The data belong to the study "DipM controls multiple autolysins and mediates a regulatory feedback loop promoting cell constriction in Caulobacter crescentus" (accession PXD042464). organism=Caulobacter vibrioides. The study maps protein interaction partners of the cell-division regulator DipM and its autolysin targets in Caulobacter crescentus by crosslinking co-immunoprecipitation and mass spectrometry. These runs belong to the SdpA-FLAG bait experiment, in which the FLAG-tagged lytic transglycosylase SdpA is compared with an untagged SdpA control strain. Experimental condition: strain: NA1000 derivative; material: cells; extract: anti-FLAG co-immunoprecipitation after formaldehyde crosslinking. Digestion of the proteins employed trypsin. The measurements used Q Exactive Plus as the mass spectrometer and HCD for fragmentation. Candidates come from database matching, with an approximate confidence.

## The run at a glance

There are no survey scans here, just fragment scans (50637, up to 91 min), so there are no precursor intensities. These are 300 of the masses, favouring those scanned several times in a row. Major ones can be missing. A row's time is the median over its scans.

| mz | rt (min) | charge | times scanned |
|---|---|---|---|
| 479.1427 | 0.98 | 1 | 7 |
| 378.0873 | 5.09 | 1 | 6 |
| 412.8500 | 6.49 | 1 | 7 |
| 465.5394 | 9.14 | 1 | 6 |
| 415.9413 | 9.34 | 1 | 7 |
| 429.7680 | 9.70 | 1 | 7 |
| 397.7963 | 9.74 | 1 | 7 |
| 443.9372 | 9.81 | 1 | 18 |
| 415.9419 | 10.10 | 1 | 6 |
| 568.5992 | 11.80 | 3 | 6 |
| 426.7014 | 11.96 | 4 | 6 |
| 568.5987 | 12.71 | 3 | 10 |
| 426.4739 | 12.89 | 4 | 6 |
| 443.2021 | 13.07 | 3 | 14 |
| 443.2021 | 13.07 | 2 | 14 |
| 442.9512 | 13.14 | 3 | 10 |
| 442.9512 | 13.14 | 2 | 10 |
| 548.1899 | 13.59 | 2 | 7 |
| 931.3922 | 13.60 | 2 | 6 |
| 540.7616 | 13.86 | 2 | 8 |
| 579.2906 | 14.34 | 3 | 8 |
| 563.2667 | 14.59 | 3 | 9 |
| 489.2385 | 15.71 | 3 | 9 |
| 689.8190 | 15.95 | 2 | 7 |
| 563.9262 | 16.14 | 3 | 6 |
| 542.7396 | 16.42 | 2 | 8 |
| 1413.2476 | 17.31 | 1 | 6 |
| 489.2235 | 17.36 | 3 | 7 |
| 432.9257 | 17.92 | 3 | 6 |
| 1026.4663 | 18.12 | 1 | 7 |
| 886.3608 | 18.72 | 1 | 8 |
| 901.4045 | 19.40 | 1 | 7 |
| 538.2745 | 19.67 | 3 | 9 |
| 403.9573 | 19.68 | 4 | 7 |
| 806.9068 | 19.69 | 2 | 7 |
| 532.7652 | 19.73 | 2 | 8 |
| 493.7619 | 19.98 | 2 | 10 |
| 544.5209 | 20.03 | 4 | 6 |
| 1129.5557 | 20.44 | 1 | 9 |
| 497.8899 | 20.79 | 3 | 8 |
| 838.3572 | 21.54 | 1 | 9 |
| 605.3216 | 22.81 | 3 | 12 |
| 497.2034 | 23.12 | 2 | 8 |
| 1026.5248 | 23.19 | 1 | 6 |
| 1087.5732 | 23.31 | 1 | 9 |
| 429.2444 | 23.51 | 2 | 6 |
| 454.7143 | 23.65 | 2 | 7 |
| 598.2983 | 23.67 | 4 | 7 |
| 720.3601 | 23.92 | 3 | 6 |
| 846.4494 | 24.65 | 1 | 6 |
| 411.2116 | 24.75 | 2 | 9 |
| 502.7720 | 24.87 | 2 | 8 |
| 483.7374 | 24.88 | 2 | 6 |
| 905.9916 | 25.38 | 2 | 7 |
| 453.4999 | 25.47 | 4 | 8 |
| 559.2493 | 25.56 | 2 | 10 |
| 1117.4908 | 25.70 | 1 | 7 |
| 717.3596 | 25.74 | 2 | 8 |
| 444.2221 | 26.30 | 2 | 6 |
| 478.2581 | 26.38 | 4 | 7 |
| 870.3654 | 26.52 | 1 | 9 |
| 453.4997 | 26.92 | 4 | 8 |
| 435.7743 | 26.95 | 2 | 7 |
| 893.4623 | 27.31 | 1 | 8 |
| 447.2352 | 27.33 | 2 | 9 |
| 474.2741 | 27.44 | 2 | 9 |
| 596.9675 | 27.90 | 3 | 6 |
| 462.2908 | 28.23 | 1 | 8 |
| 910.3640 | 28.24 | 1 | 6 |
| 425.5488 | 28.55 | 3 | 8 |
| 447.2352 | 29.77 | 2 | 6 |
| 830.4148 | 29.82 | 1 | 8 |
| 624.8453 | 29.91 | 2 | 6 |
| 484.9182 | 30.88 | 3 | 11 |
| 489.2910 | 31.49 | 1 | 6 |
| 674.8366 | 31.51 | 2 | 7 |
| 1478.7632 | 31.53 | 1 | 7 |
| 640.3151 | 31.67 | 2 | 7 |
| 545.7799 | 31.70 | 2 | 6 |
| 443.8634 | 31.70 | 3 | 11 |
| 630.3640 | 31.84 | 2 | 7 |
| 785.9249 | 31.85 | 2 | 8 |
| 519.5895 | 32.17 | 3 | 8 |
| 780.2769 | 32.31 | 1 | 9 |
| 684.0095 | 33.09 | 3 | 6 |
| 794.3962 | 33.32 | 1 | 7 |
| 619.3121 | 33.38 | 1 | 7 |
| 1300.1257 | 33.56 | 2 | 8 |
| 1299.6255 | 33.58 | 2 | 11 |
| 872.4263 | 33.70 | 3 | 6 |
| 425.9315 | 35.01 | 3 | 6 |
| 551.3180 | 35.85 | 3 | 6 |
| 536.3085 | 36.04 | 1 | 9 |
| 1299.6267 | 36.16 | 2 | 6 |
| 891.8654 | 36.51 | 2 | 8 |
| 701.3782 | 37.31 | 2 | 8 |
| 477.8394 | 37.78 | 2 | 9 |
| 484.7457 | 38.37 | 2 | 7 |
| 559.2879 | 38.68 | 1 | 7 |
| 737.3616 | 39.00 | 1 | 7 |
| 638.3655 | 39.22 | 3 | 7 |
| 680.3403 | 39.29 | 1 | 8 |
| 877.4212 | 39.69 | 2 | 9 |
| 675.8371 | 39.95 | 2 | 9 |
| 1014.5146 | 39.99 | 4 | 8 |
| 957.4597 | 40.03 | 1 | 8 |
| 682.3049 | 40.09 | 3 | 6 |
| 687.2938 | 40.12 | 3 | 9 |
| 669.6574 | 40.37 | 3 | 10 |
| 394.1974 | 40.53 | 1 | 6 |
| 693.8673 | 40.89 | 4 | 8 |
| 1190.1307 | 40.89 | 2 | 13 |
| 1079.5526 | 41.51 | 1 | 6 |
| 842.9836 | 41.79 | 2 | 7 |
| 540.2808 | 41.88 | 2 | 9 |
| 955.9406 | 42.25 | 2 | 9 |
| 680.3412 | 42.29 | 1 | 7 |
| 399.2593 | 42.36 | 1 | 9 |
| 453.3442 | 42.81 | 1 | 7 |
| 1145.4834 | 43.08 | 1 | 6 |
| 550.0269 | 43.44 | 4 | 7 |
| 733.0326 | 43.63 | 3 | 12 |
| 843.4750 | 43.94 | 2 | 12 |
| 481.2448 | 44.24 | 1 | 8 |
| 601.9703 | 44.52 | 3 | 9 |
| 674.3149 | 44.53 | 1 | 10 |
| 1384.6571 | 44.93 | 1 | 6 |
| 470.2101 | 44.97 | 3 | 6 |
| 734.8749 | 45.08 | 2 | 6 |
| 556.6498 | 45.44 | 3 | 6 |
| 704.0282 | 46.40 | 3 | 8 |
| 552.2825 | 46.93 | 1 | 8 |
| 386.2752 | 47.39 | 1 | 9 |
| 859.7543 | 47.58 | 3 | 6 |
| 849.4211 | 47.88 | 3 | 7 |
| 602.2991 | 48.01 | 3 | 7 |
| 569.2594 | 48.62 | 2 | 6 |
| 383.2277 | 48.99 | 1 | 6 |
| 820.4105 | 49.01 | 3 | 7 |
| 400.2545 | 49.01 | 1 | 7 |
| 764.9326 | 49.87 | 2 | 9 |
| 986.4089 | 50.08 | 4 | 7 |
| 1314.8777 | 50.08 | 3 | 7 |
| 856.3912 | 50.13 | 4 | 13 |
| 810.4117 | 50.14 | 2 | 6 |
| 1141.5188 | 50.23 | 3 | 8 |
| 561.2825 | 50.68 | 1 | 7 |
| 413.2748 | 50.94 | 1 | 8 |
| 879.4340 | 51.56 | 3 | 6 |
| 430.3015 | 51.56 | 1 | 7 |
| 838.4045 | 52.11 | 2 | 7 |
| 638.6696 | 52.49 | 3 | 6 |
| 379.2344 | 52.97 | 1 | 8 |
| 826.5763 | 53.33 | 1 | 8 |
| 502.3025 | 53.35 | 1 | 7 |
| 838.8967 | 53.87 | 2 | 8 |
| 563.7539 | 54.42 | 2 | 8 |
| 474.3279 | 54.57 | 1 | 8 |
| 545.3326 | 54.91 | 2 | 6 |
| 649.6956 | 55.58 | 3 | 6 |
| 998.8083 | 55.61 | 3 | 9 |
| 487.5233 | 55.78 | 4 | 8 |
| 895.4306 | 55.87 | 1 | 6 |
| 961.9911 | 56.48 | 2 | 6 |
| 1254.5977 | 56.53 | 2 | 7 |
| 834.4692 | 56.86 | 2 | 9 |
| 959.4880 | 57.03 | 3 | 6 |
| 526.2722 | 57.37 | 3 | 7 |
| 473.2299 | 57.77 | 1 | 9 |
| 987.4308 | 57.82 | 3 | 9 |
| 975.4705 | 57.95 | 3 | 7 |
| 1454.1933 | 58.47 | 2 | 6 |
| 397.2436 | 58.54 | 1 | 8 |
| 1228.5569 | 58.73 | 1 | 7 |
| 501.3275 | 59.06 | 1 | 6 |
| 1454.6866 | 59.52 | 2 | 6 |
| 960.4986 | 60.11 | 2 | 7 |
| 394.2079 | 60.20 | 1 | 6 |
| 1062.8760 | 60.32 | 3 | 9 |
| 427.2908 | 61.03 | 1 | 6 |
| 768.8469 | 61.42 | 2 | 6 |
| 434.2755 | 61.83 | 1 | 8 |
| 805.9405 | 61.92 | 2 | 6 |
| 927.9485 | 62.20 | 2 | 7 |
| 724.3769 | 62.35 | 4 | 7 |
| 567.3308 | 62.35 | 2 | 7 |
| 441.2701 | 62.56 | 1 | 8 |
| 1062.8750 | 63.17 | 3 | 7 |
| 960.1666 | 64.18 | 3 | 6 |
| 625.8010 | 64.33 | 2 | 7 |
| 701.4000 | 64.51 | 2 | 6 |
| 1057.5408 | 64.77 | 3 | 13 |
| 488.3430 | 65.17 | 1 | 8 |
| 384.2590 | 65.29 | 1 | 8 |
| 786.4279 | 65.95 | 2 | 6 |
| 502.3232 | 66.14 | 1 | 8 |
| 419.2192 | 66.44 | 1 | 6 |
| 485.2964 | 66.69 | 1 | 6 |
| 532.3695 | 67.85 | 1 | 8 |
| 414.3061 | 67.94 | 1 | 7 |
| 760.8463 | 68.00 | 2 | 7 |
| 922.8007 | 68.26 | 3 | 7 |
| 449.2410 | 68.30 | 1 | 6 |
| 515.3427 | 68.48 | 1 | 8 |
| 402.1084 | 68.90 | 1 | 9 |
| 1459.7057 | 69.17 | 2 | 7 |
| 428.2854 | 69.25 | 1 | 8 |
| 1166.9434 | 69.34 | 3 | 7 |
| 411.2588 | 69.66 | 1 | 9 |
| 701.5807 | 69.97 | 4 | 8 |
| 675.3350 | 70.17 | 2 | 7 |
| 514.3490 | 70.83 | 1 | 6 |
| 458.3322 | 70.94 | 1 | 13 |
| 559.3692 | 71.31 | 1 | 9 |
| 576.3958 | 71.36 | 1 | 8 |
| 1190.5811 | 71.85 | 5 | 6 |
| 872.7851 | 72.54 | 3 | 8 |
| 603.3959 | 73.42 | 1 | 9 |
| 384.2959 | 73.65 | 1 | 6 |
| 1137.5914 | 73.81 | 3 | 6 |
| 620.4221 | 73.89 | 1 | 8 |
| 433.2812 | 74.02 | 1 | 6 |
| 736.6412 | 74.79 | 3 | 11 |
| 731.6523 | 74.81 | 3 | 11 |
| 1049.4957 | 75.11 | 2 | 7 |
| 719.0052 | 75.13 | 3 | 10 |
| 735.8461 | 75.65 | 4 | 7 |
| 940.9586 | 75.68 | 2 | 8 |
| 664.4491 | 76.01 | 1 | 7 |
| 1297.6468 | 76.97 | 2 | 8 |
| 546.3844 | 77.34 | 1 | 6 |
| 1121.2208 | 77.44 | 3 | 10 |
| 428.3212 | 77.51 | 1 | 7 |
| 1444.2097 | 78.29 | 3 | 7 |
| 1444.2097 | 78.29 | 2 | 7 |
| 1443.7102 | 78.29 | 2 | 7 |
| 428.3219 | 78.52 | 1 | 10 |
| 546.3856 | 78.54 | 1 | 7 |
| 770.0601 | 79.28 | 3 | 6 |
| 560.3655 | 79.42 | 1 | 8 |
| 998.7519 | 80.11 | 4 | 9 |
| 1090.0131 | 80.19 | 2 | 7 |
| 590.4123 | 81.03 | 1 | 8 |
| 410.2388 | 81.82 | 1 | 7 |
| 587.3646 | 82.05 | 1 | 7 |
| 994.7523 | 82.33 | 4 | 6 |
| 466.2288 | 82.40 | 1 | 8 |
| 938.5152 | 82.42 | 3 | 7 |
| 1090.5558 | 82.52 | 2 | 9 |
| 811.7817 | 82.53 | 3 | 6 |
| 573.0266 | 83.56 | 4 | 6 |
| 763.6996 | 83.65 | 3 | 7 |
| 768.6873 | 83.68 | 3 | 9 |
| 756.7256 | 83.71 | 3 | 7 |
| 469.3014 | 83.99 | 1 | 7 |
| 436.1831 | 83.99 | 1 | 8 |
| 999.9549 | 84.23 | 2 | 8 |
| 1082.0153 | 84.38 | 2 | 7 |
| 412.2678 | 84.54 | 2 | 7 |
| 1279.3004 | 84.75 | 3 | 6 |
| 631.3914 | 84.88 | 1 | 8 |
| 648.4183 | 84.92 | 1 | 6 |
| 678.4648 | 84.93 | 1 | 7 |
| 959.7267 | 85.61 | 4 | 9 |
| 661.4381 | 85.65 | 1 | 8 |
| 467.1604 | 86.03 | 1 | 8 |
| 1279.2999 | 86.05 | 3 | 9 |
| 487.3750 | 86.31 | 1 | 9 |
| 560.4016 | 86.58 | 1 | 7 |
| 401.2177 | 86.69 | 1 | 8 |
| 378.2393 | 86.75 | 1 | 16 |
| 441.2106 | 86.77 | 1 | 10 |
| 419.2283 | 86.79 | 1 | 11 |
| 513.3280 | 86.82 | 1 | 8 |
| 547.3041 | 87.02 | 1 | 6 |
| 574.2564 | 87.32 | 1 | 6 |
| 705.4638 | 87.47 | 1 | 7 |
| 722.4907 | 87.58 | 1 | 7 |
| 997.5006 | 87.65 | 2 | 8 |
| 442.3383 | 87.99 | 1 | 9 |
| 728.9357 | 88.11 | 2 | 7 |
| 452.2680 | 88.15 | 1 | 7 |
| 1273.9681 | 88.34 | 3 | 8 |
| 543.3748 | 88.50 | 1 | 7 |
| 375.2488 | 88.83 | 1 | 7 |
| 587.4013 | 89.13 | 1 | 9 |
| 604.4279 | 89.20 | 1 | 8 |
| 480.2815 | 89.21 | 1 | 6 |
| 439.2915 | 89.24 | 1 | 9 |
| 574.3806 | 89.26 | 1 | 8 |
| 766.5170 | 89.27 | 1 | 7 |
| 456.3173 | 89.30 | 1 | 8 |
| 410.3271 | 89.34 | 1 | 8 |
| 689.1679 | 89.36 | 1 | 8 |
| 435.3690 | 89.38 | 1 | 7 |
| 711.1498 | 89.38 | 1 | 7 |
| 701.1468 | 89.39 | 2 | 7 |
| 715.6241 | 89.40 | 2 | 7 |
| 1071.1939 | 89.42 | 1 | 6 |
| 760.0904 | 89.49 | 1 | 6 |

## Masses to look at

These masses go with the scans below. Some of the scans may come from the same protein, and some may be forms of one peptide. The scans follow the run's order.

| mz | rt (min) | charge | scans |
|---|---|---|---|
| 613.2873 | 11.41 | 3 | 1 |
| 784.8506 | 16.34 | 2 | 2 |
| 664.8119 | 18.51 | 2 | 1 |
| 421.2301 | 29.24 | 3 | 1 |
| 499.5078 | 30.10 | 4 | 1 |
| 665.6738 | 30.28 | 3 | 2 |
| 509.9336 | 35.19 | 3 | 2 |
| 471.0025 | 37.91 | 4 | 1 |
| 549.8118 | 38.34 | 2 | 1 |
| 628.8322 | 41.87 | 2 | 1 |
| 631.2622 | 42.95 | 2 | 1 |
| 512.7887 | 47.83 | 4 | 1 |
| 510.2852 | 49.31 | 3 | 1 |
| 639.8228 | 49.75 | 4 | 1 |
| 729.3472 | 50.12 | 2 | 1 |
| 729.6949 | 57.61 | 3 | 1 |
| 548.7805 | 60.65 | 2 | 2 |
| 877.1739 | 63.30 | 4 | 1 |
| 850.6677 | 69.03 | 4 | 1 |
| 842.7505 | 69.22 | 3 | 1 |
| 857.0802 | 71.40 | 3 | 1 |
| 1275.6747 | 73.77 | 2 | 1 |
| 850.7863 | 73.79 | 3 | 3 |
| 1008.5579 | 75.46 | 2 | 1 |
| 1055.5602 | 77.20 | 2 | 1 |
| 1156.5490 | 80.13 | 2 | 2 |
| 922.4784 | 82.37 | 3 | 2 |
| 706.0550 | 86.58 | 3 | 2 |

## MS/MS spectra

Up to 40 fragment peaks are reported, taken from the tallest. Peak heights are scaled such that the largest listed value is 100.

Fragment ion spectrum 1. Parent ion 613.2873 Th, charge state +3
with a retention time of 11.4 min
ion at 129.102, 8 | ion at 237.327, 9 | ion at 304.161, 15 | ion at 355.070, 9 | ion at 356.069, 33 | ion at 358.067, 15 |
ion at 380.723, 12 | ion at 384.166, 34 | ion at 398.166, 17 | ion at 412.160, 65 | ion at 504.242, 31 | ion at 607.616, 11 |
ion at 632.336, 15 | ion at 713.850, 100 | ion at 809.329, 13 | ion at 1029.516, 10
Call: [Gln->pyro-Glu]-QYHPDANPGDKKAEER, 90%
Protein: DnaJ-class molecular chaperone (CCNA_02860, A0A0H3CBN0)
Explained peaks: 304.161 is y2; 504.242 is y4; 632.336 is y5; 380.723 is y6++; 1029.516 is y9; 713.850 is y13++; 412.160 is b3; 809.329 is b7; 384.166 is a3; 607.616 is parent-NH3+++; 398.166 is internal PDAN

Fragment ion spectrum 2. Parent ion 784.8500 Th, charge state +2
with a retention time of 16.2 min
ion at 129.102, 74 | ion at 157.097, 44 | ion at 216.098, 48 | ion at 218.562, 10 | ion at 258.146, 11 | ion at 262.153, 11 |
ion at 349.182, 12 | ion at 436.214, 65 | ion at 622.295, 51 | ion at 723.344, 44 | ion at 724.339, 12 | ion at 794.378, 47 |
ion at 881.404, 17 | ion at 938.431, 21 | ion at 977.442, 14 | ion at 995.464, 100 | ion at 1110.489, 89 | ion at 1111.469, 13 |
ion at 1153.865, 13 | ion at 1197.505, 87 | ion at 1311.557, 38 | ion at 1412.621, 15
Call: GVTNSDGGSATWSSSR, 99%
Protein: Zn-dependent protease family protein (CCNA_00311, A0A0H3C495)
Explained peaks: 262.153 is y2; 349.182 is y3; 436.214 is y4; 622.295 is y5; 723.344 is y6; 794.378 is y7; 881.404 is y8; 938.431 is y9; 995.464 is y10; 1110.489 is y11; 1197.505 is y12; 1311.557 is y13; 1412.621 is y14; 157.097 is b2; 258.146 is b3; 977.442 is y10-H2O; 129.102 is a2; 216.098 is internal TN

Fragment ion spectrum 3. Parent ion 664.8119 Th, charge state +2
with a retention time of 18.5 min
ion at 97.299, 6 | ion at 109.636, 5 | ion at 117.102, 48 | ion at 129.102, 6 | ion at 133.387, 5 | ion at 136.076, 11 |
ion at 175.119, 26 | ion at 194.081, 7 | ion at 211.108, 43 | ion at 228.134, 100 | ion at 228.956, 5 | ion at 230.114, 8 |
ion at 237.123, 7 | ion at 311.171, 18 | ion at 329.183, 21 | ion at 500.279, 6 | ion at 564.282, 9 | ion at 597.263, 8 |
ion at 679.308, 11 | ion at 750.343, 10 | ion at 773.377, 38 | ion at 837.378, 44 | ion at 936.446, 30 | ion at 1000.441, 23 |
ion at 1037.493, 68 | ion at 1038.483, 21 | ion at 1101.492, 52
Call: VQTYSADEM[Oxidation]IR, 99%
Protein: Cell envelope integrity protein EipA (eipA, A0A0H3C6G3)
Explained peaks: 175.119 is y1; 564.282 is y4; 679.308 is y5; 750.343 is y6; 837.378 is y7; 1000.441 is y8; 1101.492 is y9; 228.134 is b2; 329.183 is b3; 773.377 is y7-CH4SO; 936.446 is y8-CH4SO; 1037.493 is y9-CH4SO; 211.108 is b2-NH3; 311.171 is b3-H2O; 230.114 is internal QT; 136.076 is Y immonium

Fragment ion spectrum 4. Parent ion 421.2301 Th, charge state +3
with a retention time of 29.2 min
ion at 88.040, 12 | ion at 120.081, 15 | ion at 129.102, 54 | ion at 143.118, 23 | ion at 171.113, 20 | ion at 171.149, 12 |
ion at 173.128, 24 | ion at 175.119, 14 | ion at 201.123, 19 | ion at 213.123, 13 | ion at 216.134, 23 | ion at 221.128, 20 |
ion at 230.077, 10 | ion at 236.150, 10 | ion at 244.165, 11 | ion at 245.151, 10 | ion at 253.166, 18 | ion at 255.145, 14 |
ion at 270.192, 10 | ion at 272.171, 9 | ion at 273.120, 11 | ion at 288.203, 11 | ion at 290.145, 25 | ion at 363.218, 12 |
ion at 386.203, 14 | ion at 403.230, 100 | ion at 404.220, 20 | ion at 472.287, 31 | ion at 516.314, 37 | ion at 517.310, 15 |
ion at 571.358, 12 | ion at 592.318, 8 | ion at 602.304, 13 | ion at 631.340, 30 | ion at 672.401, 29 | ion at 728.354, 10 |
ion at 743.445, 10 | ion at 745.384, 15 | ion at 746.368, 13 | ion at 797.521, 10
Call: SKTSINDLLRD, 99%
Protein: 2,3,4,5-tetrahydropyridine-2,6-dicarboxylate N-succinyltransferase (dapD, Q9ABE7)
Explained peaks: 290.145 is y2; 403.230 is y3; 516.314 is y4; 745.384 is y6; 216.134 is b2; 631.340 is b6; 746.368 is b7; 273.120 is y2-NH3; 386.203 is b4-H2O; 728.354 is b7-H2O; 88.040 is D immonium

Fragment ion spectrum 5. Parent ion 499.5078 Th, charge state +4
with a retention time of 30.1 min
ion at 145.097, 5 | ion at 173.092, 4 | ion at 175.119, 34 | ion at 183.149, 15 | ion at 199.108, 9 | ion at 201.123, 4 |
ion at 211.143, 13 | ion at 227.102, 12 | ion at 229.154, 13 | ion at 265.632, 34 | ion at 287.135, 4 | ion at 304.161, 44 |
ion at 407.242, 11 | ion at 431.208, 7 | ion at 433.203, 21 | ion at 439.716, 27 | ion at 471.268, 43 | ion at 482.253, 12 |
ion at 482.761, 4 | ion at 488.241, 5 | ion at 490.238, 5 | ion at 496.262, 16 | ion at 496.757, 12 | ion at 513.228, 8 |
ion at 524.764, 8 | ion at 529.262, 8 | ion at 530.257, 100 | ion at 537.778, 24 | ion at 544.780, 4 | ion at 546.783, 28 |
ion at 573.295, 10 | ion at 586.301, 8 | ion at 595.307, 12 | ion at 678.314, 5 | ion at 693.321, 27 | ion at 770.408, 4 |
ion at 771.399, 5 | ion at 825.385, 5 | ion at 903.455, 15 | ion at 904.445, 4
Call: HKVHFDNLTPLYPEER, 99%
Protein: Transcription termination factor Rho (rho, A0A0H3CG88)
Explained peaks: 175.119 is y1; 304.161 is y2; 433.203 is y3; 530.257 is y4; 265.632 is y4++; 693.321 is y5; 903.455 is y7; 439.716 is b7++; 496.262 is b8++; 546.783 is b9++; 595.307 is b10++; 287.135 is y2-NH3; 513.228 is y4-NH3; 431.208 is b7-NH3++; 537.778 is b9-H2O++; 586.301 is b10-H2O++; 183.149 is internal PL-CO; 199.108 is internal TP; 211.143 is internal PL; 227.102 is internal PE

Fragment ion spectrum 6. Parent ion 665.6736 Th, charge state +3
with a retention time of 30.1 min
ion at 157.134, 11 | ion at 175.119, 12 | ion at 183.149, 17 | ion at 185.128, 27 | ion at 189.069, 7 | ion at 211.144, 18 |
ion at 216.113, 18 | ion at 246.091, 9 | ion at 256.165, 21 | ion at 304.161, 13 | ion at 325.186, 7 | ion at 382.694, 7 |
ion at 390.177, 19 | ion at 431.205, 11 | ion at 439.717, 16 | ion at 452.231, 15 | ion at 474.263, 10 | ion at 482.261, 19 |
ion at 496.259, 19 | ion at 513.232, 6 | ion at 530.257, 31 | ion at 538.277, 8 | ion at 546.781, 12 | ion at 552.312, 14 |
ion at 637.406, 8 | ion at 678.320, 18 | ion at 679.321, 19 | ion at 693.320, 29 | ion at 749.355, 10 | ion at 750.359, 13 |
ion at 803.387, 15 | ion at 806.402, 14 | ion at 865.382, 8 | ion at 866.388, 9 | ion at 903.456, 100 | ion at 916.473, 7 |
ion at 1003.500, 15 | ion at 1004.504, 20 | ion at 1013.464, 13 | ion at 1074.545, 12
Same neutral mass as scan 5, at another charge and at about the same time. Recurring here: scan 5's b7++, b8++, b9++, y1, y2, y4, y5 and y7.
Call: HKVHFDNLTPLYPEER, 99%
Protein: Transcription termination factor Rho (rho, A0A0H3CG88)
Explained peaks: 175.119 is y1; 304.161 is y2; 530.257 is y4; 693.320 is y5; 806.402 is y6; 903.456 is y7; 452.231 is y7++; 1004.504 is y8; 325.186 is b5++; 382.694 is b6++; 439.717 is b7++; 496.259 is b8++; 546.781 is b9++; 513.232 is y4-NH3; 431.205 is b7-NH3++; 1074.545 is b9-H2O; 183.149 is internal PL-CO; 211.144 is internal PL

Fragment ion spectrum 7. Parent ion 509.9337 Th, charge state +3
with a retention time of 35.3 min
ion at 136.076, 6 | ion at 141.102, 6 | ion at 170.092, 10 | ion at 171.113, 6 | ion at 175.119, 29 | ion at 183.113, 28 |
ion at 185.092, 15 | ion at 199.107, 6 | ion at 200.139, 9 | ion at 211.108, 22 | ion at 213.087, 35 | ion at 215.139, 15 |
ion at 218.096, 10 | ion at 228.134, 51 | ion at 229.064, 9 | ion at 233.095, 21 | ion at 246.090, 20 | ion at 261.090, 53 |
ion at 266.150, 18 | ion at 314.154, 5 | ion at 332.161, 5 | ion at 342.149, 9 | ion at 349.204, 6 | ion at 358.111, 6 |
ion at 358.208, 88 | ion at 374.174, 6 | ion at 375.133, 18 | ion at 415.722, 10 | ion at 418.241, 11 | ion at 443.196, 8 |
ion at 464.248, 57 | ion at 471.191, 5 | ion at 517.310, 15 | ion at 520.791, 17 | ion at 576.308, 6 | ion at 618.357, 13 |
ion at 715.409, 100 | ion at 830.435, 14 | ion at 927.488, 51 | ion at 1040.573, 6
Call: LNMELPDPTVKDR, 99%
Protein: Transcription termination factor Rho (rho, A0A0H3CG88)
Explained peaks: 175.119 is y1; 418.241 is y3; 517.310 is y4; 618.357 is y5; 715.409 is y6; 358.208 is y6++; 830.435 is y7; 415.722 is y7++; 927.488 is y8; 464.248 is y8++; 1040.573 is y9; 520.791 is y9++; 228.134 is b2; 349.204 is y6-H2O++; 576.308 is y10-H2O++; 211.108 is b2-NH3; 342.149 is b3-NH3; 471.191 is b4-NH3; 200.139 is a2; 171.113 is internal PT-CO; 185.092 is internal PD-CO; 199.107 is internal PT; 213.087 is internal PD; 218.096 is internal NM-CO; 233.095 is internal ME-CO; 246.090 is internal NM; 261.090 is internal ME; 374.174 is internal MEL; 375.133 is internal NME

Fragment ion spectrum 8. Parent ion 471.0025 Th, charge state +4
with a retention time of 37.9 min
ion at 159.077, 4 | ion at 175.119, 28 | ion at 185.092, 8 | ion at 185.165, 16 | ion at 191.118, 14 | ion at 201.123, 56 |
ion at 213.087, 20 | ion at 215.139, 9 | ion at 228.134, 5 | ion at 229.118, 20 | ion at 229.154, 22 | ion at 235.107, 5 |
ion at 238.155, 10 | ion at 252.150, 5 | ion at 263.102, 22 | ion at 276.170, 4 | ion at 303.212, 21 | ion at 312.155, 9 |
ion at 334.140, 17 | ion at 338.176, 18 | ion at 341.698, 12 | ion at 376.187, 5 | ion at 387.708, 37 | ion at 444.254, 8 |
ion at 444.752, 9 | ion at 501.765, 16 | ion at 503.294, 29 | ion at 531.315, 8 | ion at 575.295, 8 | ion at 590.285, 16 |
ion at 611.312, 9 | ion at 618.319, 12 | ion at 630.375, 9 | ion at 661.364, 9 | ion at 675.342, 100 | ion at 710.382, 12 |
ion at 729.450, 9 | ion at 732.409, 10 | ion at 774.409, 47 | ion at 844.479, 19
Call: FKQVSAAFDIVGDAEKR, 99%
Protein: DnaJ-class molecular chaperone (CCNA_02860, A0A0H3CBN0)
Explained peaks: 175.119 is y1; 303.212 is y2; 618.319 is y5; 675.342 is y6; 338.176 is y6++; 774.409 is y7; 387.708 is y7++; 444.254 is y8++; 501.765 is y9++; 575.295 is y10++; 276.170 is b2; 503.294 is b4; 252.150 is b4++; 661.364 is b6; 732.409 is b7; 159.077 is internal SA; 201.123 is internal DI-CO; 228.134 is internal QV; 229.118 is internal DI; 235.107 is internal FD-CO; 263.102 is internal FD; 334.140 is internal AFD; 376.187 is internal FDI

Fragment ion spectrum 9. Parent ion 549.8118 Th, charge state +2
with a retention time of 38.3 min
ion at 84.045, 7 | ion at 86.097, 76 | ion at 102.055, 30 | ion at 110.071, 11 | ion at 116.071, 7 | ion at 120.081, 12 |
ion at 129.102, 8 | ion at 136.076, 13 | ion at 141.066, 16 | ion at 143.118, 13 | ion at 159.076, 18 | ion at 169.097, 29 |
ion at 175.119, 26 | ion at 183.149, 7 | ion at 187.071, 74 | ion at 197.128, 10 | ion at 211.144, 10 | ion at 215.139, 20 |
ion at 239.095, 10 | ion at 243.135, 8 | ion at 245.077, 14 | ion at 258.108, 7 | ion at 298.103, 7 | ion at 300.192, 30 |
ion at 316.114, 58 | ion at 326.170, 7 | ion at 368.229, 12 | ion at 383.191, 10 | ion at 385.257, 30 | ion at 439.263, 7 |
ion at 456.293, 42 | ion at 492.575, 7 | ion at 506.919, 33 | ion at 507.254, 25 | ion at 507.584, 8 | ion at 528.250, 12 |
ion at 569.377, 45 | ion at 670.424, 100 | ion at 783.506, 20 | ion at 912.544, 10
Call: ADEITLAPIR, 99%
Protein: Cell envelope integrity protein EipA (eipA, A0A0H3C6G3)
Explained peaks: 175.119 is y1; 385.257 is y3; 456.293 is y4; 569.377 is y5; 670.424 is y6; 783.506 is y7; 912.544 is y8; 187.071 is b2; 316.114 is b3; 368.229 is y3-NH3; 439.263 is y4-NH3; 298.103 is b3-H2O; 159.076 is a2; 169.097 is internal AP; 183.149 is internal PI-CO; 197.128 is internal IT-H2O; 211.144 is internal PI; 215.139 is internal IT; 243.135 is internal EI; 245.077 is internal DE; 84.045 is E-H2O immonium; 86.097 is L/I immonium; 102.055 is E immonium

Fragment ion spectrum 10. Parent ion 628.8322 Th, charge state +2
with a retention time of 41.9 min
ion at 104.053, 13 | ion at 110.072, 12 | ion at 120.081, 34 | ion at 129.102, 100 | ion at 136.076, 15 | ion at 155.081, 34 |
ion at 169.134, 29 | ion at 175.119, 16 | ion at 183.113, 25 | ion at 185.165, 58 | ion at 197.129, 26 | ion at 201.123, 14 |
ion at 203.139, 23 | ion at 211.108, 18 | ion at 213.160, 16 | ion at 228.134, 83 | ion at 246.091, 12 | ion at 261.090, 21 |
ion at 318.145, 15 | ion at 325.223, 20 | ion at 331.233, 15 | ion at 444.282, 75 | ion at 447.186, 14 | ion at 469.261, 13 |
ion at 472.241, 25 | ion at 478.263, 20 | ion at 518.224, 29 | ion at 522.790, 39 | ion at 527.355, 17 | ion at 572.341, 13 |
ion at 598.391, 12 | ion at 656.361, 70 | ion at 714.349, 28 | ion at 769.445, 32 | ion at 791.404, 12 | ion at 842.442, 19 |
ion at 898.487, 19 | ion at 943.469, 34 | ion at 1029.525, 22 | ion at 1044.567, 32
Relative to scan 7, the neutral mass is about 271.13 Da lighter. Recurring here: that scan's b2. Shifted by that mass: that scan's y6 to 444.282 (y4 here), y8 to 656.361 (y6 here), y9 to 769.445 (y7 here).
Call: LNMELPDPTVK, 99%
Protein: Transcription termination factor Rho (rho, A0A0H3CG88)
Explained peaks: 444.282 is y4; 656.361 is y6; 769.445 is y7; 898.487 is y8; 1029.525 is y9; 228.134 is b2; 129.102 is y1-H2O; 211.108 is b2-NH3; 104.053 is M immonium

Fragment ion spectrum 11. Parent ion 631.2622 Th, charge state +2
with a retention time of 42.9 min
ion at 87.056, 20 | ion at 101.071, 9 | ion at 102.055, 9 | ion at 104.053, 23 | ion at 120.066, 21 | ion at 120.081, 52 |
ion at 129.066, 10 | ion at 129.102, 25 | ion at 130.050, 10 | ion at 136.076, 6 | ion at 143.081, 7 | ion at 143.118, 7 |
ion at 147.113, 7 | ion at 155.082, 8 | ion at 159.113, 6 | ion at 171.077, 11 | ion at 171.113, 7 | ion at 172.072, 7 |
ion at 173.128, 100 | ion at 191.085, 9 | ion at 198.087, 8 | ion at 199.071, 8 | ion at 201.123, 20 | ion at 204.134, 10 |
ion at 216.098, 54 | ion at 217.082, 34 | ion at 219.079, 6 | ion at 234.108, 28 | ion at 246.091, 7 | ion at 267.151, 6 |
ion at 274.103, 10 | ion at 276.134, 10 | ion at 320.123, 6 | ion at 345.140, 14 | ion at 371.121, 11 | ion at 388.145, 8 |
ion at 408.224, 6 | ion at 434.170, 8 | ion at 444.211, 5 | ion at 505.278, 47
Call: TNGDFFQSMNT, 90%
Protein: Transcription termination factor Rho (rho, A0A0H3CG88)
Explained peaks: 120.066 is y1; 234.108 is y2; 216.098 is b2; 388.145 is b4; 102.055 is y1-H2O; 217.082 is y2-NH3; 434.170 is y4-H2O; 198.087 is b2-H2O; 199.071 is b2-NH3; 371.121 is b4-NH3; 172.072 is internal NG; 191.085 is internal SM-CO; 219.079 is internal SM; 246.091 is internal MN; 276.134 is internal FQ; 320.123 is internal GDF; 87.056 is N immonium; 101.071 is Q immonium; 104.053 is M immonium; 120.081 is F immonium

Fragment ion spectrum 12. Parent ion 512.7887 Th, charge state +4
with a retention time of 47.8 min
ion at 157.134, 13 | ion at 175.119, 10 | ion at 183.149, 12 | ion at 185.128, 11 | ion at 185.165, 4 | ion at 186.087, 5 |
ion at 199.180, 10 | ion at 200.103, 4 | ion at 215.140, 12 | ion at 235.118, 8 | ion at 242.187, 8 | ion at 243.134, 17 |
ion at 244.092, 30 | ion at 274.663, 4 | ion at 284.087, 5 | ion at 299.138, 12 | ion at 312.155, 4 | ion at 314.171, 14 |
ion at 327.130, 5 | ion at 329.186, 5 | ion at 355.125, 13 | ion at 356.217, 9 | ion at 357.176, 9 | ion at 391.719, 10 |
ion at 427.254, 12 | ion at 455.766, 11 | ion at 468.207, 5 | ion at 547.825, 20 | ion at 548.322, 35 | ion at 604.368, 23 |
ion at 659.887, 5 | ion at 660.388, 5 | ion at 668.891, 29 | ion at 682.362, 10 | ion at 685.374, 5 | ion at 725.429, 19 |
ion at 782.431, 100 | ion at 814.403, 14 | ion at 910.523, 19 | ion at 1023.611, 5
Call: GGQGDALIELAIKPHPIYR, 99%
Protein: DnaJ-class molecular chaperone (CCNA_02860, A0A0H3CBN0)
Explained peaks: 175.119 is y1; 548.322 is y4; 274.663 is y4++; 685.374 is y5; 782.431 is y6; 391.719 is y6++; 910.523 is y7; 455.766 is y7++; 1023.611 is y8; 547.825 is y9++; 604.368 is y10++; 668.891 is y11++; 725.429 is y12++; 659.887 is y11-H2O++; 157.134 is internal AL-CO; 185.128 is internal AL; 186.087 is internal GQ; 215.140 is internal IE-CO; 235.118 is internal PH; 242.187 is internal IK; 243.134 is internal IE; 244.092 is internal GDA; 314.171 is internal ELA; 356.217 is internal LIE; 357.176 is internal GDAL; 427.254 is internal ALIE; 660.388 is y11-H2O++ isotope

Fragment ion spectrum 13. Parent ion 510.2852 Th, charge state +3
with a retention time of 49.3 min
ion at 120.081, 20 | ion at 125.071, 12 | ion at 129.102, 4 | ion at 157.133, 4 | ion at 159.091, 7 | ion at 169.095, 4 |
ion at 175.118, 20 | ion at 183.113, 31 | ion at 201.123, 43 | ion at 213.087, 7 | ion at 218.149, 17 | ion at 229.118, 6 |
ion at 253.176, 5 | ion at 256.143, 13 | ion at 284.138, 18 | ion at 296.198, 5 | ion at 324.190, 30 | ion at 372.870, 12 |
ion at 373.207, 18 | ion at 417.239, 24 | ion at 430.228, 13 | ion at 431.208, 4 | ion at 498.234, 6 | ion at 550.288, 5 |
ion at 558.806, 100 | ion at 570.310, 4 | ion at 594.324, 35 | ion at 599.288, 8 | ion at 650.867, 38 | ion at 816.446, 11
Call: EVLAPWFVAANRR, 90%
Protein: Inner membrane protein (CCNA_00072, A0A0H3C2N3)
Explained peaks: 175.118 is y1; 417.239 is y7++; 558.806 is y9++; 594.324 is y10++; 650.867 is y11++; 229.118 is b2; 570.310 is y5-NH3; 816.446 is y7-NH3; 550.288 is y9-NH3++; 324.190 is b3-H2O; 201.123 is a2; 169.095 is internal AP; 256.143 is internal PW-CO; 284.138 is internal PW; 431.208 is internal PWF; 120.081 is F immonium; 159.091 is W immonium

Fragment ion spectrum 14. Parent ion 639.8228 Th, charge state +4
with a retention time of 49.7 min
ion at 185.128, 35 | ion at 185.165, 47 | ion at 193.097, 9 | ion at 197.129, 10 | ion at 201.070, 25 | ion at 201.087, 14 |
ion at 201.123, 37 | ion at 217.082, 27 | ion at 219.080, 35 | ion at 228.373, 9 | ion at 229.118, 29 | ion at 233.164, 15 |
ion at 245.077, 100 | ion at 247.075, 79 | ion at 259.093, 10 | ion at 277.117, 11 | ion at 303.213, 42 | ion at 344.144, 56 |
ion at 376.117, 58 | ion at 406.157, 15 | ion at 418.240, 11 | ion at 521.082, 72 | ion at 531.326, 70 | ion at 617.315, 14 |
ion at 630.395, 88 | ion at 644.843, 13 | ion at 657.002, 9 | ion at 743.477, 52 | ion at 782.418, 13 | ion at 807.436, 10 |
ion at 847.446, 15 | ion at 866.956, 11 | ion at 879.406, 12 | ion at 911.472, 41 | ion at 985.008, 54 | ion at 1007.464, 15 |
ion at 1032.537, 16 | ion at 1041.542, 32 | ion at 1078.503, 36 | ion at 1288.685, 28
Call: MDEVIFEEFKGTGNSEIVLDRK, 99%
Protein: Transcription termination factor Rho (rho, A0A0H3CG88)
Explained peaks: 303.213 is y2; 418.240 is y3; 531.326 is y4; 630.395 is y5; 743.477 is y6; 1288.685 is y12; 644.843 is y12++; 782.418 is y14++; 911.472 is y16++; 985.008 is y17++; 657.002 is y17+++; 1041.542 is y18++; 247.075 is b2; 376.117 is b3; 1032.537 is y18-H2O++; 219.080 is a2; 201.123 is internal EV-CO; 217.082 is internal SE; 229.118 is internal EV; 245.077 is internal DE; 259.093 is internal EE; 277.117 is internal FE; 344.144 is internal DEV; 406.157 is internal FEE
Probably mixed in: ALLTAEEIAQFDAYHAR/3 at m/z 640.33, with 185.128 is b2; 617.315 is y5; 879.406 is y7; 1007.464 is y8; 1078.503 is y9

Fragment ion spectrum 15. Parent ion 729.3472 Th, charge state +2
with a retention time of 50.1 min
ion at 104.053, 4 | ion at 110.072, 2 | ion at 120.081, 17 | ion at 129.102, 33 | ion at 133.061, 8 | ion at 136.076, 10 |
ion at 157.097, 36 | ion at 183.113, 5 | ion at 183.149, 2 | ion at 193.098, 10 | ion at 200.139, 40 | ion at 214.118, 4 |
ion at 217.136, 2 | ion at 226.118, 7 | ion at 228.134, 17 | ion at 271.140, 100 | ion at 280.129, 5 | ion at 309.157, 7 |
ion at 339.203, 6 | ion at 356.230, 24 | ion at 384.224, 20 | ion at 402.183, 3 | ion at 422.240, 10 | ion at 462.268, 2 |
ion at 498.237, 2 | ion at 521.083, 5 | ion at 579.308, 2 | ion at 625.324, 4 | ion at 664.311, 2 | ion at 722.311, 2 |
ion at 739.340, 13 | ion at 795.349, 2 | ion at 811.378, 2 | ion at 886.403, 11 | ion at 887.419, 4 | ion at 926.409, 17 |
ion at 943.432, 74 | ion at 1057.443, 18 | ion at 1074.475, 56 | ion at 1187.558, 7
Call: no confident match

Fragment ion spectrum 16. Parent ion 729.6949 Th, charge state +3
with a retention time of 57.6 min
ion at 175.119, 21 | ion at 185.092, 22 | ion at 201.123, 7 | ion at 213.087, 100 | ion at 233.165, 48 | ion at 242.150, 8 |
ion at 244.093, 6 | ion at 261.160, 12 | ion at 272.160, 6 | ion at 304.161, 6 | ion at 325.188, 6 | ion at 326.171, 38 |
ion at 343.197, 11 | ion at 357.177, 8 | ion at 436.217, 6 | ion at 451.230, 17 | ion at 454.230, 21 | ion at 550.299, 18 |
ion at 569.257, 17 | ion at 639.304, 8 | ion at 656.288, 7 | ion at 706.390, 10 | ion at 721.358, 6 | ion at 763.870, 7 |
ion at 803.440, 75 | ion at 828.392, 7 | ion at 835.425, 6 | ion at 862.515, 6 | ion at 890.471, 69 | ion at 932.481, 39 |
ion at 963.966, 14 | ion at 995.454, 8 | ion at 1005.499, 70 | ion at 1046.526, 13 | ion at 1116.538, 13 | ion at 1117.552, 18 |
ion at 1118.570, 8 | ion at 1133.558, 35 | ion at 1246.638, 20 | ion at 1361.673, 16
Call: FLSALEGQSHANPPVWFMR, 90%
Protein: Uroporphyrinogen decarboxylase (hemE, B8GW41)
Explained peaks: 175.119 is y1; 639.304 is y4; 835.425 is y6; 932.481 is y7; 1046.526 is y8; 1117.552 is y9; 763.870 is y13++; 828.392 is y14++; 963.966 is y17++; 261.160 is b2; 233.165 is a2; 272.160 is internal LSA

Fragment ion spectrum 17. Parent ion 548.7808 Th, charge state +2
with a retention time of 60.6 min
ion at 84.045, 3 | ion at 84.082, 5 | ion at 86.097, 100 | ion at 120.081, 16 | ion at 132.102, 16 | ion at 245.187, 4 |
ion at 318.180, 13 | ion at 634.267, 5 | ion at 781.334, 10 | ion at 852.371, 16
Call: KQDMMFAIL, 99%
Protein: Transcription termination factor Rho (rho, A0A0H3CG88)
Explained peaks: 132.102 is y1; 245.187 is y2; 634.267 is b5; 781.334 is b6; 852.371 is b7; 84.045 is Q-NH3 immonium; 84.082 is K-NH3 immonium; 86.097 is L/I immonium; 120.081 is F immonium

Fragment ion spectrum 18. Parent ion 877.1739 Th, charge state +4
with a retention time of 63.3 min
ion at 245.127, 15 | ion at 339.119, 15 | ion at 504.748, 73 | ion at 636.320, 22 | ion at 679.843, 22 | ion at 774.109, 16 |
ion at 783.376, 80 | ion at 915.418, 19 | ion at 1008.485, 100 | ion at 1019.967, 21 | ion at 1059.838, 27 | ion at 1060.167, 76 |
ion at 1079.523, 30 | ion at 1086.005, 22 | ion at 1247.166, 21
Call: SGALGGGVGPWWDKVPNKFDGWDAPQFEAGGFR, 60%; or something unlisted, 40%
Protein: 2,3,4,5-tetrahydropyridine-2,6-dicarboxylate N-succinyltransferase (dapD, Q9ABE7), if the peptide is right
Explained peaks: 783.376 is y7; 1008.485 is y9; 504.748 is y9++; 1079.523 is y10; 1019.967 is y18++; 1059.838 is y29+++; 1060.167 is y29+++ isotope

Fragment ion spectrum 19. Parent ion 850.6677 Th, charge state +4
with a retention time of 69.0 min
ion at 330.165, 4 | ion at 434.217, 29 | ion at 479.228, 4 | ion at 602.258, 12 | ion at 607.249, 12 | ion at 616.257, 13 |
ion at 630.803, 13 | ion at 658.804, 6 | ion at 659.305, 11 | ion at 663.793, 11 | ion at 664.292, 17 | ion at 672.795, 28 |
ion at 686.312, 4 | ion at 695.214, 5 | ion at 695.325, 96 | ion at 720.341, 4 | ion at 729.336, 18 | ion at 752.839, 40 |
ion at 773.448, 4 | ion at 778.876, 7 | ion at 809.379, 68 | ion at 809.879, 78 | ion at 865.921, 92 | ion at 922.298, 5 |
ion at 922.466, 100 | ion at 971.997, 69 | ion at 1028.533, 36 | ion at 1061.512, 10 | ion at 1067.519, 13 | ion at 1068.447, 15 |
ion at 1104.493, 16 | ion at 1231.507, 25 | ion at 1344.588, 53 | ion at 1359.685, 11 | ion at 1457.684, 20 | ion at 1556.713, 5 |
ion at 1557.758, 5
Call: SIETNHPEC[Carbamidomethyl]YLIVLLIDERPEEVTDMQR, 99%
Protein: Transcription termination factor Rho (rho, A0A0H3CG88)
Explained peaks: 434.217 is y3; 1104.493 is y9; 630.803 is y10++; 695.325 is y11++; 752.839 is y12++; 809.379 is y13++; 865.921 is y14++; 922.466 is y15++; 971.997 is y16++; 1028.533 is y17++; 1359.685 is y22++; 330.165 is b3; 1068.447 is b9; 1231.507 is b10; 616.257 is b10++; 1344.588 is b11; 672.795 is b11++; 1457.684 is b12; 729.336 is b12++; 778.876 is b13++; 686.312 is y11-H2O++; 607.249 is b10-H2O++; 663.793 is b11-H2O++; 720.341 is b12-H2O++; 664.292 is b11-H2O++ isotope; 809.879 is y13++ isotope

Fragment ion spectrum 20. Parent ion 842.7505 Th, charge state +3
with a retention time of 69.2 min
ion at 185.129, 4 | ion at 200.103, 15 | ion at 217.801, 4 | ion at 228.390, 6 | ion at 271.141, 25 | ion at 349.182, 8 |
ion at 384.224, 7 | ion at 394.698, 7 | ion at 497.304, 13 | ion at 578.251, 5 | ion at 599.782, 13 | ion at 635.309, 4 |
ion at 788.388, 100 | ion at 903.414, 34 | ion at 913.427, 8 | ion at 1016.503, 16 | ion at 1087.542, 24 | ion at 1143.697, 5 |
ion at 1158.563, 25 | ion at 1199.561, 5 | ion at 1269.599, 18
Call: AQALLDEGDVEGAVAALDPLNDSSR, 99%
Protein: Inner membrane protein (CCNA_00072, A0A0H3C2N3)
Explained peaks: 349.182 is y3; 578.251 is y5; 788.388 is y7; 394.698 is y7++; 903.414 is y8; 1016.503 is y9; 1087.542 is y10; 1158.563 is y11; 200.103 is b2; 271.141 is b3; 384.224 is b4; 497.304 is b5; 913.427 is b9; 1269.599 is b13; 185.129 is internal AL

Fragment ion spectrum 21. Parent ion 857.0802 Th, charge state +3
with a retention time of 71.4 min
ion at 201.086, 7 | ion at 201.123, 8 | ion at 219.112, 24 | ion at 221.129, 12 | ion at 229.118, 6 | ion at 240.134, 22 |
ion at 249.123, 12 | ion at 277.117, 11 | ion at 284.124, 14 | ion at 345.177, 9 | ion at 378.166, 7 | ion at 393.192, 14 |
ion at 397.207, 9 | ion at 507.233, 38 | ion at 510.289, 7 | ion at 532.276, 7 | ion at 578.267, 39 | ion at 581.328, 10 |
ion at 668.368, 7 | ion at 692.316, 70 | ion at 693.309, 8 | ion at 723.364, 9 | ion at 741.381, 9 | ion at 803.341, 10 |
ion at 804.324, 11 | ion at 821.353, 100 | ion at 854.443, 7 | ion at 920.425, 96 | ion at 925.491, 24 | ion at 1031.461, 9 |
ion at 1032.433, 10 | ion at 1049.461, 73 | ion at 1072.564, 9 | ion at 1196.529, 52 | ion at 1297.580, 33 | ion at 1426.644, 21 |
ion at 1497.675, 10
Call: EKSPADLLAFAETFEVENANSMR, 99%
Protein: Transcription termination factor Rho (rho, A0A0H3CG88)
Explained peaks: 393.192 is y3; 507.233 is y4; 578.267 is y5; 692.316 is y6; 821.353 is y7; 920.425 is y8; 1049.461 is y9; 1196.529 is y10; 1297.580 is y11; 1426.644 is y12; 1497.675 is y13; 345.177 is b3; 741.381 is b7; 925.491 is b9; 1072.564 is b10; 803.341 is y7-H2O; 804.324 is y7-NH3; 1031.461 is y9-H2O; 1032.433 is y9-NH3; 240.134 is b2-H2O; 723.364 is b7-H2O; 201.086 is internal AE; 201.123 is internal DL-CO; 219.112 is internal AF; 221.129 is internal TF-CO; 229.118 is internal DL; 249.123 is internal TF; 277.117 is internal FE; 284.124 is internal PAD; 378.166 is internal ETF; 397.207 is internal PADL; 510.289 is internal PADLL; 581.328 is internal PADLLA

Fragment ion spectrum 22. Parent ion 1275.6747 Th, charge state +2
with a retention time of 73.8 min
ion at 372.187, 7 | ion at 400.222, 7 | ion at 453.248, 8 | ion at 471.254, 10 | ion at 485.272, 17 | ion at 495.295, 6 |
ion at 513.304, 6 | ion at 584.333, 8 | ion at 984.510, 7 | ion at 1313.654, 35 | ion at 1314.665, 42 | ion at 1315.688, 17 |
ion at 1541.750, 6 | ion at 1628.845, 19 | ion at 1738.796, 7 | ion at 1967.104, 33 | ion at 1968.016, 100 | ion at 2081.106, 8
Call: VAASAALPLESNLPAAAETALADVER, 60%; or something unlisted, 40%
Protein: Inner membrane protein (CCNA_00072, A0A0H3C2N3), if the peptide is right
Explained peaks: 1313.654 is y13; 400.222 is b5; 471.254 is b6; 584.333 is b7; 453.248 is b6-H2O; 1314.665 is y13 isotope

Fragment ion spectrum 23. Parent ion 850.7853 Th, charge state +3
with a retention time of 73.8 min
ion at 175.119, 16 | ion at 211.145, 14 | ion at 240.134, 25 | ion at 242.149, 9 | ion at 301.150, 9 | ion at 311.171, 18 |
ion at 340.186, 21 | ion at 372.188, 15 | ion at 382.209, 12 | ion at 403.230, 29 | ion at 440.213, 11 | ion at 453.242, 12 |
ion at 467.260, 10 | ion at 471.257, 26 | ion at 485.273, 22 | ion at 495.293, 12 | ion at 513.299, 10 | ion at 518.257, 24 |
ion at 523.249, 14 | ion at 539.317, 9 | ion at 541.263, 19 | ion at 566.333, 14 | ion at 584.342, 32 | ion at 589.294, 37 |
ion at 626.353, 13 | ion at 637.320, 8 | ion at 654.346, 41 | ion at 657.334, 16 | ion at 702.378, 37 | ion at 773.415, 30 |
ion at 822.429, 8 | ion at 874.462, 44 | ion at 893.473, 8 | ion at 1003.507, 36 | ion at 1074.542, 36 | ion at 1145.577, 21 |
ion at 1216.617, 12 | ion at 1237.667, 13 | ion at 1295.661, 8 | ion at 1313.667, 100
Call: VAASAALPLESNLPAAAETALADVER, 99%
Protein: Inner membrane protein (CCNA_00072, A0A0H3C2N3)
Explained peaks: 175.119 is y1; 403.230 is y3; 518.257 is y4; 589.294 is y5; 702.378 is y6; 773.415 is y7; 874.462 is y8; 1003.507 is y9; 1074.542 is y10; 1145.577 is y11; 1216.617 is y12; 1313.667 is y13; 657.334 is y13++; 242.149 is b3; 471.257 is b6; 584.342 is b7; 1237.667 is b13; 1295.661 is y13-H2O; 311.171 is b4-H2O; 382.209 is b5-H2O; 453.242 is b6-H2O; 566.333 is b7-H2O; 211.145 is internal LP; 240.134 is internal PAA; 301.150 is internal AASA; 340.186 is internal PLE; 440.213 is internal PAAAE; 541.263 is internal PLESN; 654.346 is internal PLESNL

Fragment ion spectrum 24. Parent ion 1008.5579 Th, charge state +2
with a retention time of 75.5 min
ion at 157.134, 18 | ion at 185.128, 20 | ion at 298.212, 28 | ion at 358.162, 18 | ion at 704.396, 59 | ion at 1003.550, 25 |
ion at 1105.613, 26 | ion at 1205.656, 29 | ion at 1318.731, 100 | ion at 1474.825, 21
Call: ALIEDGVLTTWLLNTSAAK, 90%
Protein: Zn-dependent protease family protein (CCNA_00311, A0A0H3C495)
Explained peaks: 704.396 is y7; 1003.550 is y9; 1205.656 is y11; 1318.731 is y12; 1474.825 is y14; 185.128 is b2; 298.212 is b3; 157.134 is a2; 358.162 is internal IED

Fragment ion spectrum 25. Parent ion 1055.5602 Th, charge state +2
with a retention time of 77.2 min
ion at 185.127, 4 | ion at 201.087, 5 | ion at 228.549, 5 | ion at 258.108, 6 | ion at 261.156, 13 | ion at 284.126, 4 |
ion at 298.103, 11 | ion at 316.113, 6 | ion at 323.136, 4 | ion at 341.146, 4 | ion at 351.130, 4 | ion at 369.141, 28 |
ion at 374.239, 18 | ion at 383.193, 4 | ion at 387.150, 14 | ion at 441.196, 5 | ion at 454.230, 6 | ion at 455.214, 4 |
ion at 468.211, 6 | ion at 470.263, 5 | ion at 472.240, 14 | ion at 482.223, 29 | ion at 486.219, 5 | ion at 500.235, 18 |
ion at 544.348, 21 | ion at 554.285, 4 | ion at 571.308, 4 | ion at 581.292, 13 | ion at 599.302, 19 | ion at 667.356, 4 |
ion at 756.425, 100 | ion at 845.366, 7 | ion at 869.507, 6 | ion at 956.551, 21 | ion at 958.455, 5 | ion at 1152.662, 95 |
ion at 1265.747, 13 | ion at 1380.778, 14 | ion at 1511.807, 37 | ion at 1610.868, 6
Call: EGEALVMDLPVSIPDAVLGGK, 99%
Protein: DnaJ-class molecular chaperone (CCNA_02860, A0A0H3CBN0)
Explained peaks: 261.156 is y3; 374.239 is y4; 544.348 is y6; 756.425 is y8; 869.507 is y9; 956.551 is y10; 1152.662 is y12; 1265.747 is y13; 1380.778 is y14; 1511.807 is y15; 1610.868 is y16; 316.113 is b3; 387.150 is b4; 500.235 is b5; 599.302 is b6; 845.366 is b8; 958.455 is b9; 470.263 is y10-NH3++; 298.103 is b3-H2O; 369.141 is b4-H2O; 482.223 is b5-H2O; 581.292 is b6-H2O; 472.240 is a5; 571.308 is a6; 185.127 is internal AL; 201.087 is internal EA; 258.108 is internal GEA; 284.126 is internal PDA; 383.193 is internal PDAV

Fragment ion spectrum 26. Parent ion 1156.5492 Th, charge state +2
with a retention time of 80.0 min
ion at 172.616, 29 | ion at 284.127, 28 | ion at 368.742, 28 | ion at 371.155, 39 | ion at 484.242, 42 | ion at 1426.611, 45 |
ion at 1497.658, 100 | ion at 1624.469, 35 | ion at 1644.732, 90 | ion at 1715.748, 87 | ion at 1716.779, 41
Call: SPADLLAFAETFEVENANSMR, 90%
Protein: Transcription termination factor Rho (rho, A0A0H3CG88)
Explained peaks: 1426.611 is y12; 1497.658 is y13; 1644.732 is y14; 1715.748 is y15; 371.155 is b4; 484.242 is b5; 1716.779 is b16-H2O

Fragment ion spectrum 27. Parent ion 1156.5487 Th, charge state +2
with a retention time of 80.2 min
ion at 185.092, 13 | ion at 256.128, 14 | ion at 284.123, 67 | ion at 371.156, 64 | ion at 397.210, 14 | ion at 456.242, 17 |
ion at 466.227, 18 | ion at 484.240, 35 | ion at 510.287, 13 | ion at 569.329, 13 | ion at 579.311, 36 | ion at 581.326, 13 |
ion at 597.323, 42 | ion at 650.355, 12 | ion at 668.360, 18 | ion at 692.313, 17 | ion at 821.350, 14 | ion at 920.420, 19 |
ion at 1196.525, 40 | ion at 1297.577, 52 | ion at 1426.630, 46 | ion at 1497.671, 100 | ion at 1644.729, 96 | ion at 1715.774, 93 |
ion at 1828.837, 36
Same precursor as scan 26 and at about the same time. Recurring here: scan 26's b4, b5, y12, y13, y14 and y15.
Call: SPADLLAFAETFEVENANSMR, 99%
Protein: Transcription termination factor Rho (rho, A0A0H3CG88)
Explained peaks: 692.313 is y6; 821.350 is y7; 920.420 is y8; 1196.525 is y10; 1297.577 is y11; 1426.630 is y12; 1497.671 is y13; 1644.729 is y14; 1715.774 is y15; 1828.837 is y16; 185.092 is b2; 256.128 is b3; 371.156 is b4; 484.240 is b5; 597.323 is b6; 668.360 is b7; 466.227 is b5-H2O; 579.311 is b6-H2O; 650.355 is b7-H2O; 456.242 is a5; 569.329 is a6; 284.123 is internal PAD; 397.210 is internal PADL; 581.326 is internal PADLLA

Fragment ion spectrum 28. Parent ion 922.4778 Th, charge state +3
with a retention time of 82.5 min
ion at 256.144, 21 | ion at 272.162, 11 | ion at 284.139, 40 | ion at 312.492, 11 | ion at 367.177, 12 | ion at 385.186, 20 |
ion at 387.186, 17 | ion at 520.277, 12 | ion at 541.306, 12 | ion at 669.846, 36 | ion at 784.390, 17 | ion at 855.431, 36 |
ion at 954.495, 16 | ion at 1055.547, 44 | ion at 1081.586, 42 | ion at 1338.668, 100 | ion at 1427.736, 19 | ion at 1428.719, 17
Call: SALDPDKALIGFAGAPWTVATYMIEK, 90%
Protein: Uroporphyrinogen decarboxylase (hemE, B8GW41)
Explained peaks: 520.277 is y4; 784.390 is y6; 855.431 is y7; 954.495 is y8; 1055.547 is y9; 1338.668 is y11; 669.846 is y11++; 272.162 is b3; 387.186 is b4; 1081.586 is b11; 541.306 is b11++; 1427.736 is b15; 256.144 is internal PW-CO; 284.139 is internal PW; 367.177 is internal PWT-H2O; 385.186 is internal PWT

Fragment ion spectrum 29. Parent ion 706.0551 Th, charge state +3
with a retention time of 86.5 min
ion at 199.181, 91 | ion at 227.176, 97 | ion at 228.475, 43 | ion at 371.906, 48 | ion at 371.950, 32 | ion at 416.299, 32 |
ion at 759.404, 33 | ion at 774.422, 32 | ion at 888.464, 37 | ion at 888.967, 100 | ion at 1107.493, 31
Call: ILNPMGASDAIEFLLDKLR, 60%; or something unlisted, 40%
Protein: Transcription termination factor Rho (rho, A0A0H3CG88), if the peptide is right
Explained peaks: 416.299 is y3; 774.422 is y14++; 888.464 is y16++; 227.176 is b2; 199.181 is a2

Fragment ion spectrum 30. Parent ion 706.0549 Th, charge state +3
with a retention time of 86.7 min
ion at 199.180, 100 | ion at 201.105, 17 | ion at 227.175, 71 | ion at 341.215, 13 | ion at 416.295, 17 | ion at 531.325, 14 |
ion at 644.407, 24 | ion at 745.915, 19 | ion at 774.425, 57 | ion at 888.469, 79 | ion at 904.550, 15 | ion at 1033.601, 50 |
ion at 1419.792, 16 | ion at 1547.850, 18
Call: ILNPMGASDAIEFLLDKLR, 99%
Protein: Transcription termination factor Rho (rho, A0A0H3CG88)
Explained peaks: 416.295 is y3; 531.325 is y4; 644.407 is y5; 904.550 is y7; 1033.601 is y8; 1419.792 is y12; 745.915 is y13++; 1547.850 is y14; 774.425 is y14++; 888.469 is y16++; 227.175 is b2; 341.215 is b3; 199.180 is a2

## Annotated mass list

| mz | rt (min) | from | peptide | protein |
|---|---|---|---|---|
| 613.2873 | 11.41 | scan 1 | [Gln->pyro-Glu]-QYHPDANPGDKKAEER | DnaJ-class molecular chaperone (A0A0H3CBN0) |
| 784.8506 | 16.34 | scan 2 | GVTNSDGGSATWSSSR | Zn-dependent protease family protein (A0A0H3C495) |
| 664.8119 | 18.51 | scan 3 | VQTYSADEM[Oxidation]IR | eipA |
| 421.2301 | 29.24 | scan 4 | SKTSINDLLRD | dapD |
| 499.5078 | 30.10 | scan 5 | HKVHFDNLTPLYPEER | rho |
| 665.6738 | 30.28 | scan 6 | HKVHFDNLTPLYPEER | rho |
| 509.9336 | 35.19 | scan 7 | LNMELPDPTVKDR | rho |
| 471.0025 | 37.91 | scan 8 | FKQVSAAFDIVGDAEKR | DnaJ-class molecular chaperone (A0A0H3CBN0) |
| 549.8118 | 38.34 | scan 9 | ADEITLAPIR | eipA |
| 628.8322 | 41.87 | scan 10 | LNMELPDPTVK | rho |
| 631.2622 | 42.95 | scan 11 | TNGDFFQSMNT | rho |
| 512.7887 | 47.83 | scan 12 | GGQGDALIELAIKPHPIYR | DnaJ-class molecular chaperone (A0A0H3CBN0) |
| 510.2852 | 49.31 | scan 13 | EVLAPWFVAANRR | Inner membrane protein (A0A0H3C2N3) |
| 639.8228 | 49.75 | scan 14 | MDEVIFEEFKGTGNSEIVLDRK | rho |
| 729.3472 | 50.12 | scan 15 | unknown | - |
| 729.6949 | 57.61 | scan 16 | FLSALEGQSHANPPVWFMR | hemE |
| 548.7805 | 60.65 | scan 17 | KQDMMFAIL | rho |
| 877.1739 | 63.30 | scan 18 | SGALGGGVGPWWDKVPNKFDGWDAPQFEAGGFR (uncertain) | dapD, if the peptide is right |
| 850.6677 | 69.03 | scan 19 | SIETNHPEC[Carbamidomethyl]YLIVLLIDERPEEVTDMQR | rho |
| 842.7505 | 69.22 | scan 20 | AQALLDEGDVEGAVAALDPLNDSSR | Inner membrane protein (A0A0H3C2N3) |
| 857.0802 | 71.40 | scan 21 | EKSPADLLAFAETFEVENANSMR | rho |
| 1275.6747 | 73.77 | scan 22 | VAASAALPLESNLPAAAETALADVER (uncertain) | Inner membrane protein (A0A0H3C2N3), if the peptide is right |
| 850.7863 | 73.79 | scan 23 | VAASAALPLESNLPAAAETALADVER | Inner membrane protein (A0A0H3C2N3) |
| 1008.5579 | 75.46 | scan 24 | ALIEDGVLTTWLLNTSAAK | Zn-dependent protease family protein (A0A0H3C495) |
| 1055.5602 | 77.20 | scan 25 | EGEALVMDLPVSIPDAVLGGK | DnaJ-class molecular chaperone (A0A0H3CBN0) |
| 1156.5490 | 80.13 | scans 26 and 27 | SPADLLAFAETFEVENANSMR | rho |
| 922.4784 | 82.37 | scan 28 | SALDPDKALIGFAGAPWTVATYMIEK | hemE |
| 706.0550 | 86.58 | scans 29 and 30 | ILNPMGASDAIEFLLDKLR | rho |

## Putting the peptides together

- Scans 1, 8, 12 and 25: 4 peptides of DnaJ-class molecular chaperone (CCNA_02860, A0A0H3CBN0). These scans cover residues 30-62, 199-217 and 219-239 of its 314 residues.
- Scans 2 and 24: 2 peptides of Zn-dependent protease family protein (CCNA_00311, A0A0H3C495). These scans cover residues 139-154 and 302-320 of its 443 residues.
- Scans 3 and 9: 2 peptides of Cell envelope integrity protein EipA (eipA, A0A0H3C6G3). These scans cover residues 78-88 and 204-213 of its 238 residues.
- Scans 5, 6, 7, 10, 11, 14, 17, 19, 21, 26, 27 and 30: 10 peptides of Transcription termination factor Rho (rho, A0A0H3CG88). These scans cover residues 67-98, 188-216, 253-280, 386-407, 445-463 and 467-477 of its 477 residues. Scan 29 may belong here too.
- Scans 13, 20 and 23: 3 peptides of Inner membrane protein (CCNA_00072, A0A0H3C2N3). These scans cover residues 78-103 and 231-268 of its 298 residues. Scan 22 may belong here too.
- Scans 16 and 28: 2 peptides of Uroporphyrinogen decarboxylase (hemE, B8GW41). These scans cover residues 14-32 and 136-161 of its 351 residues.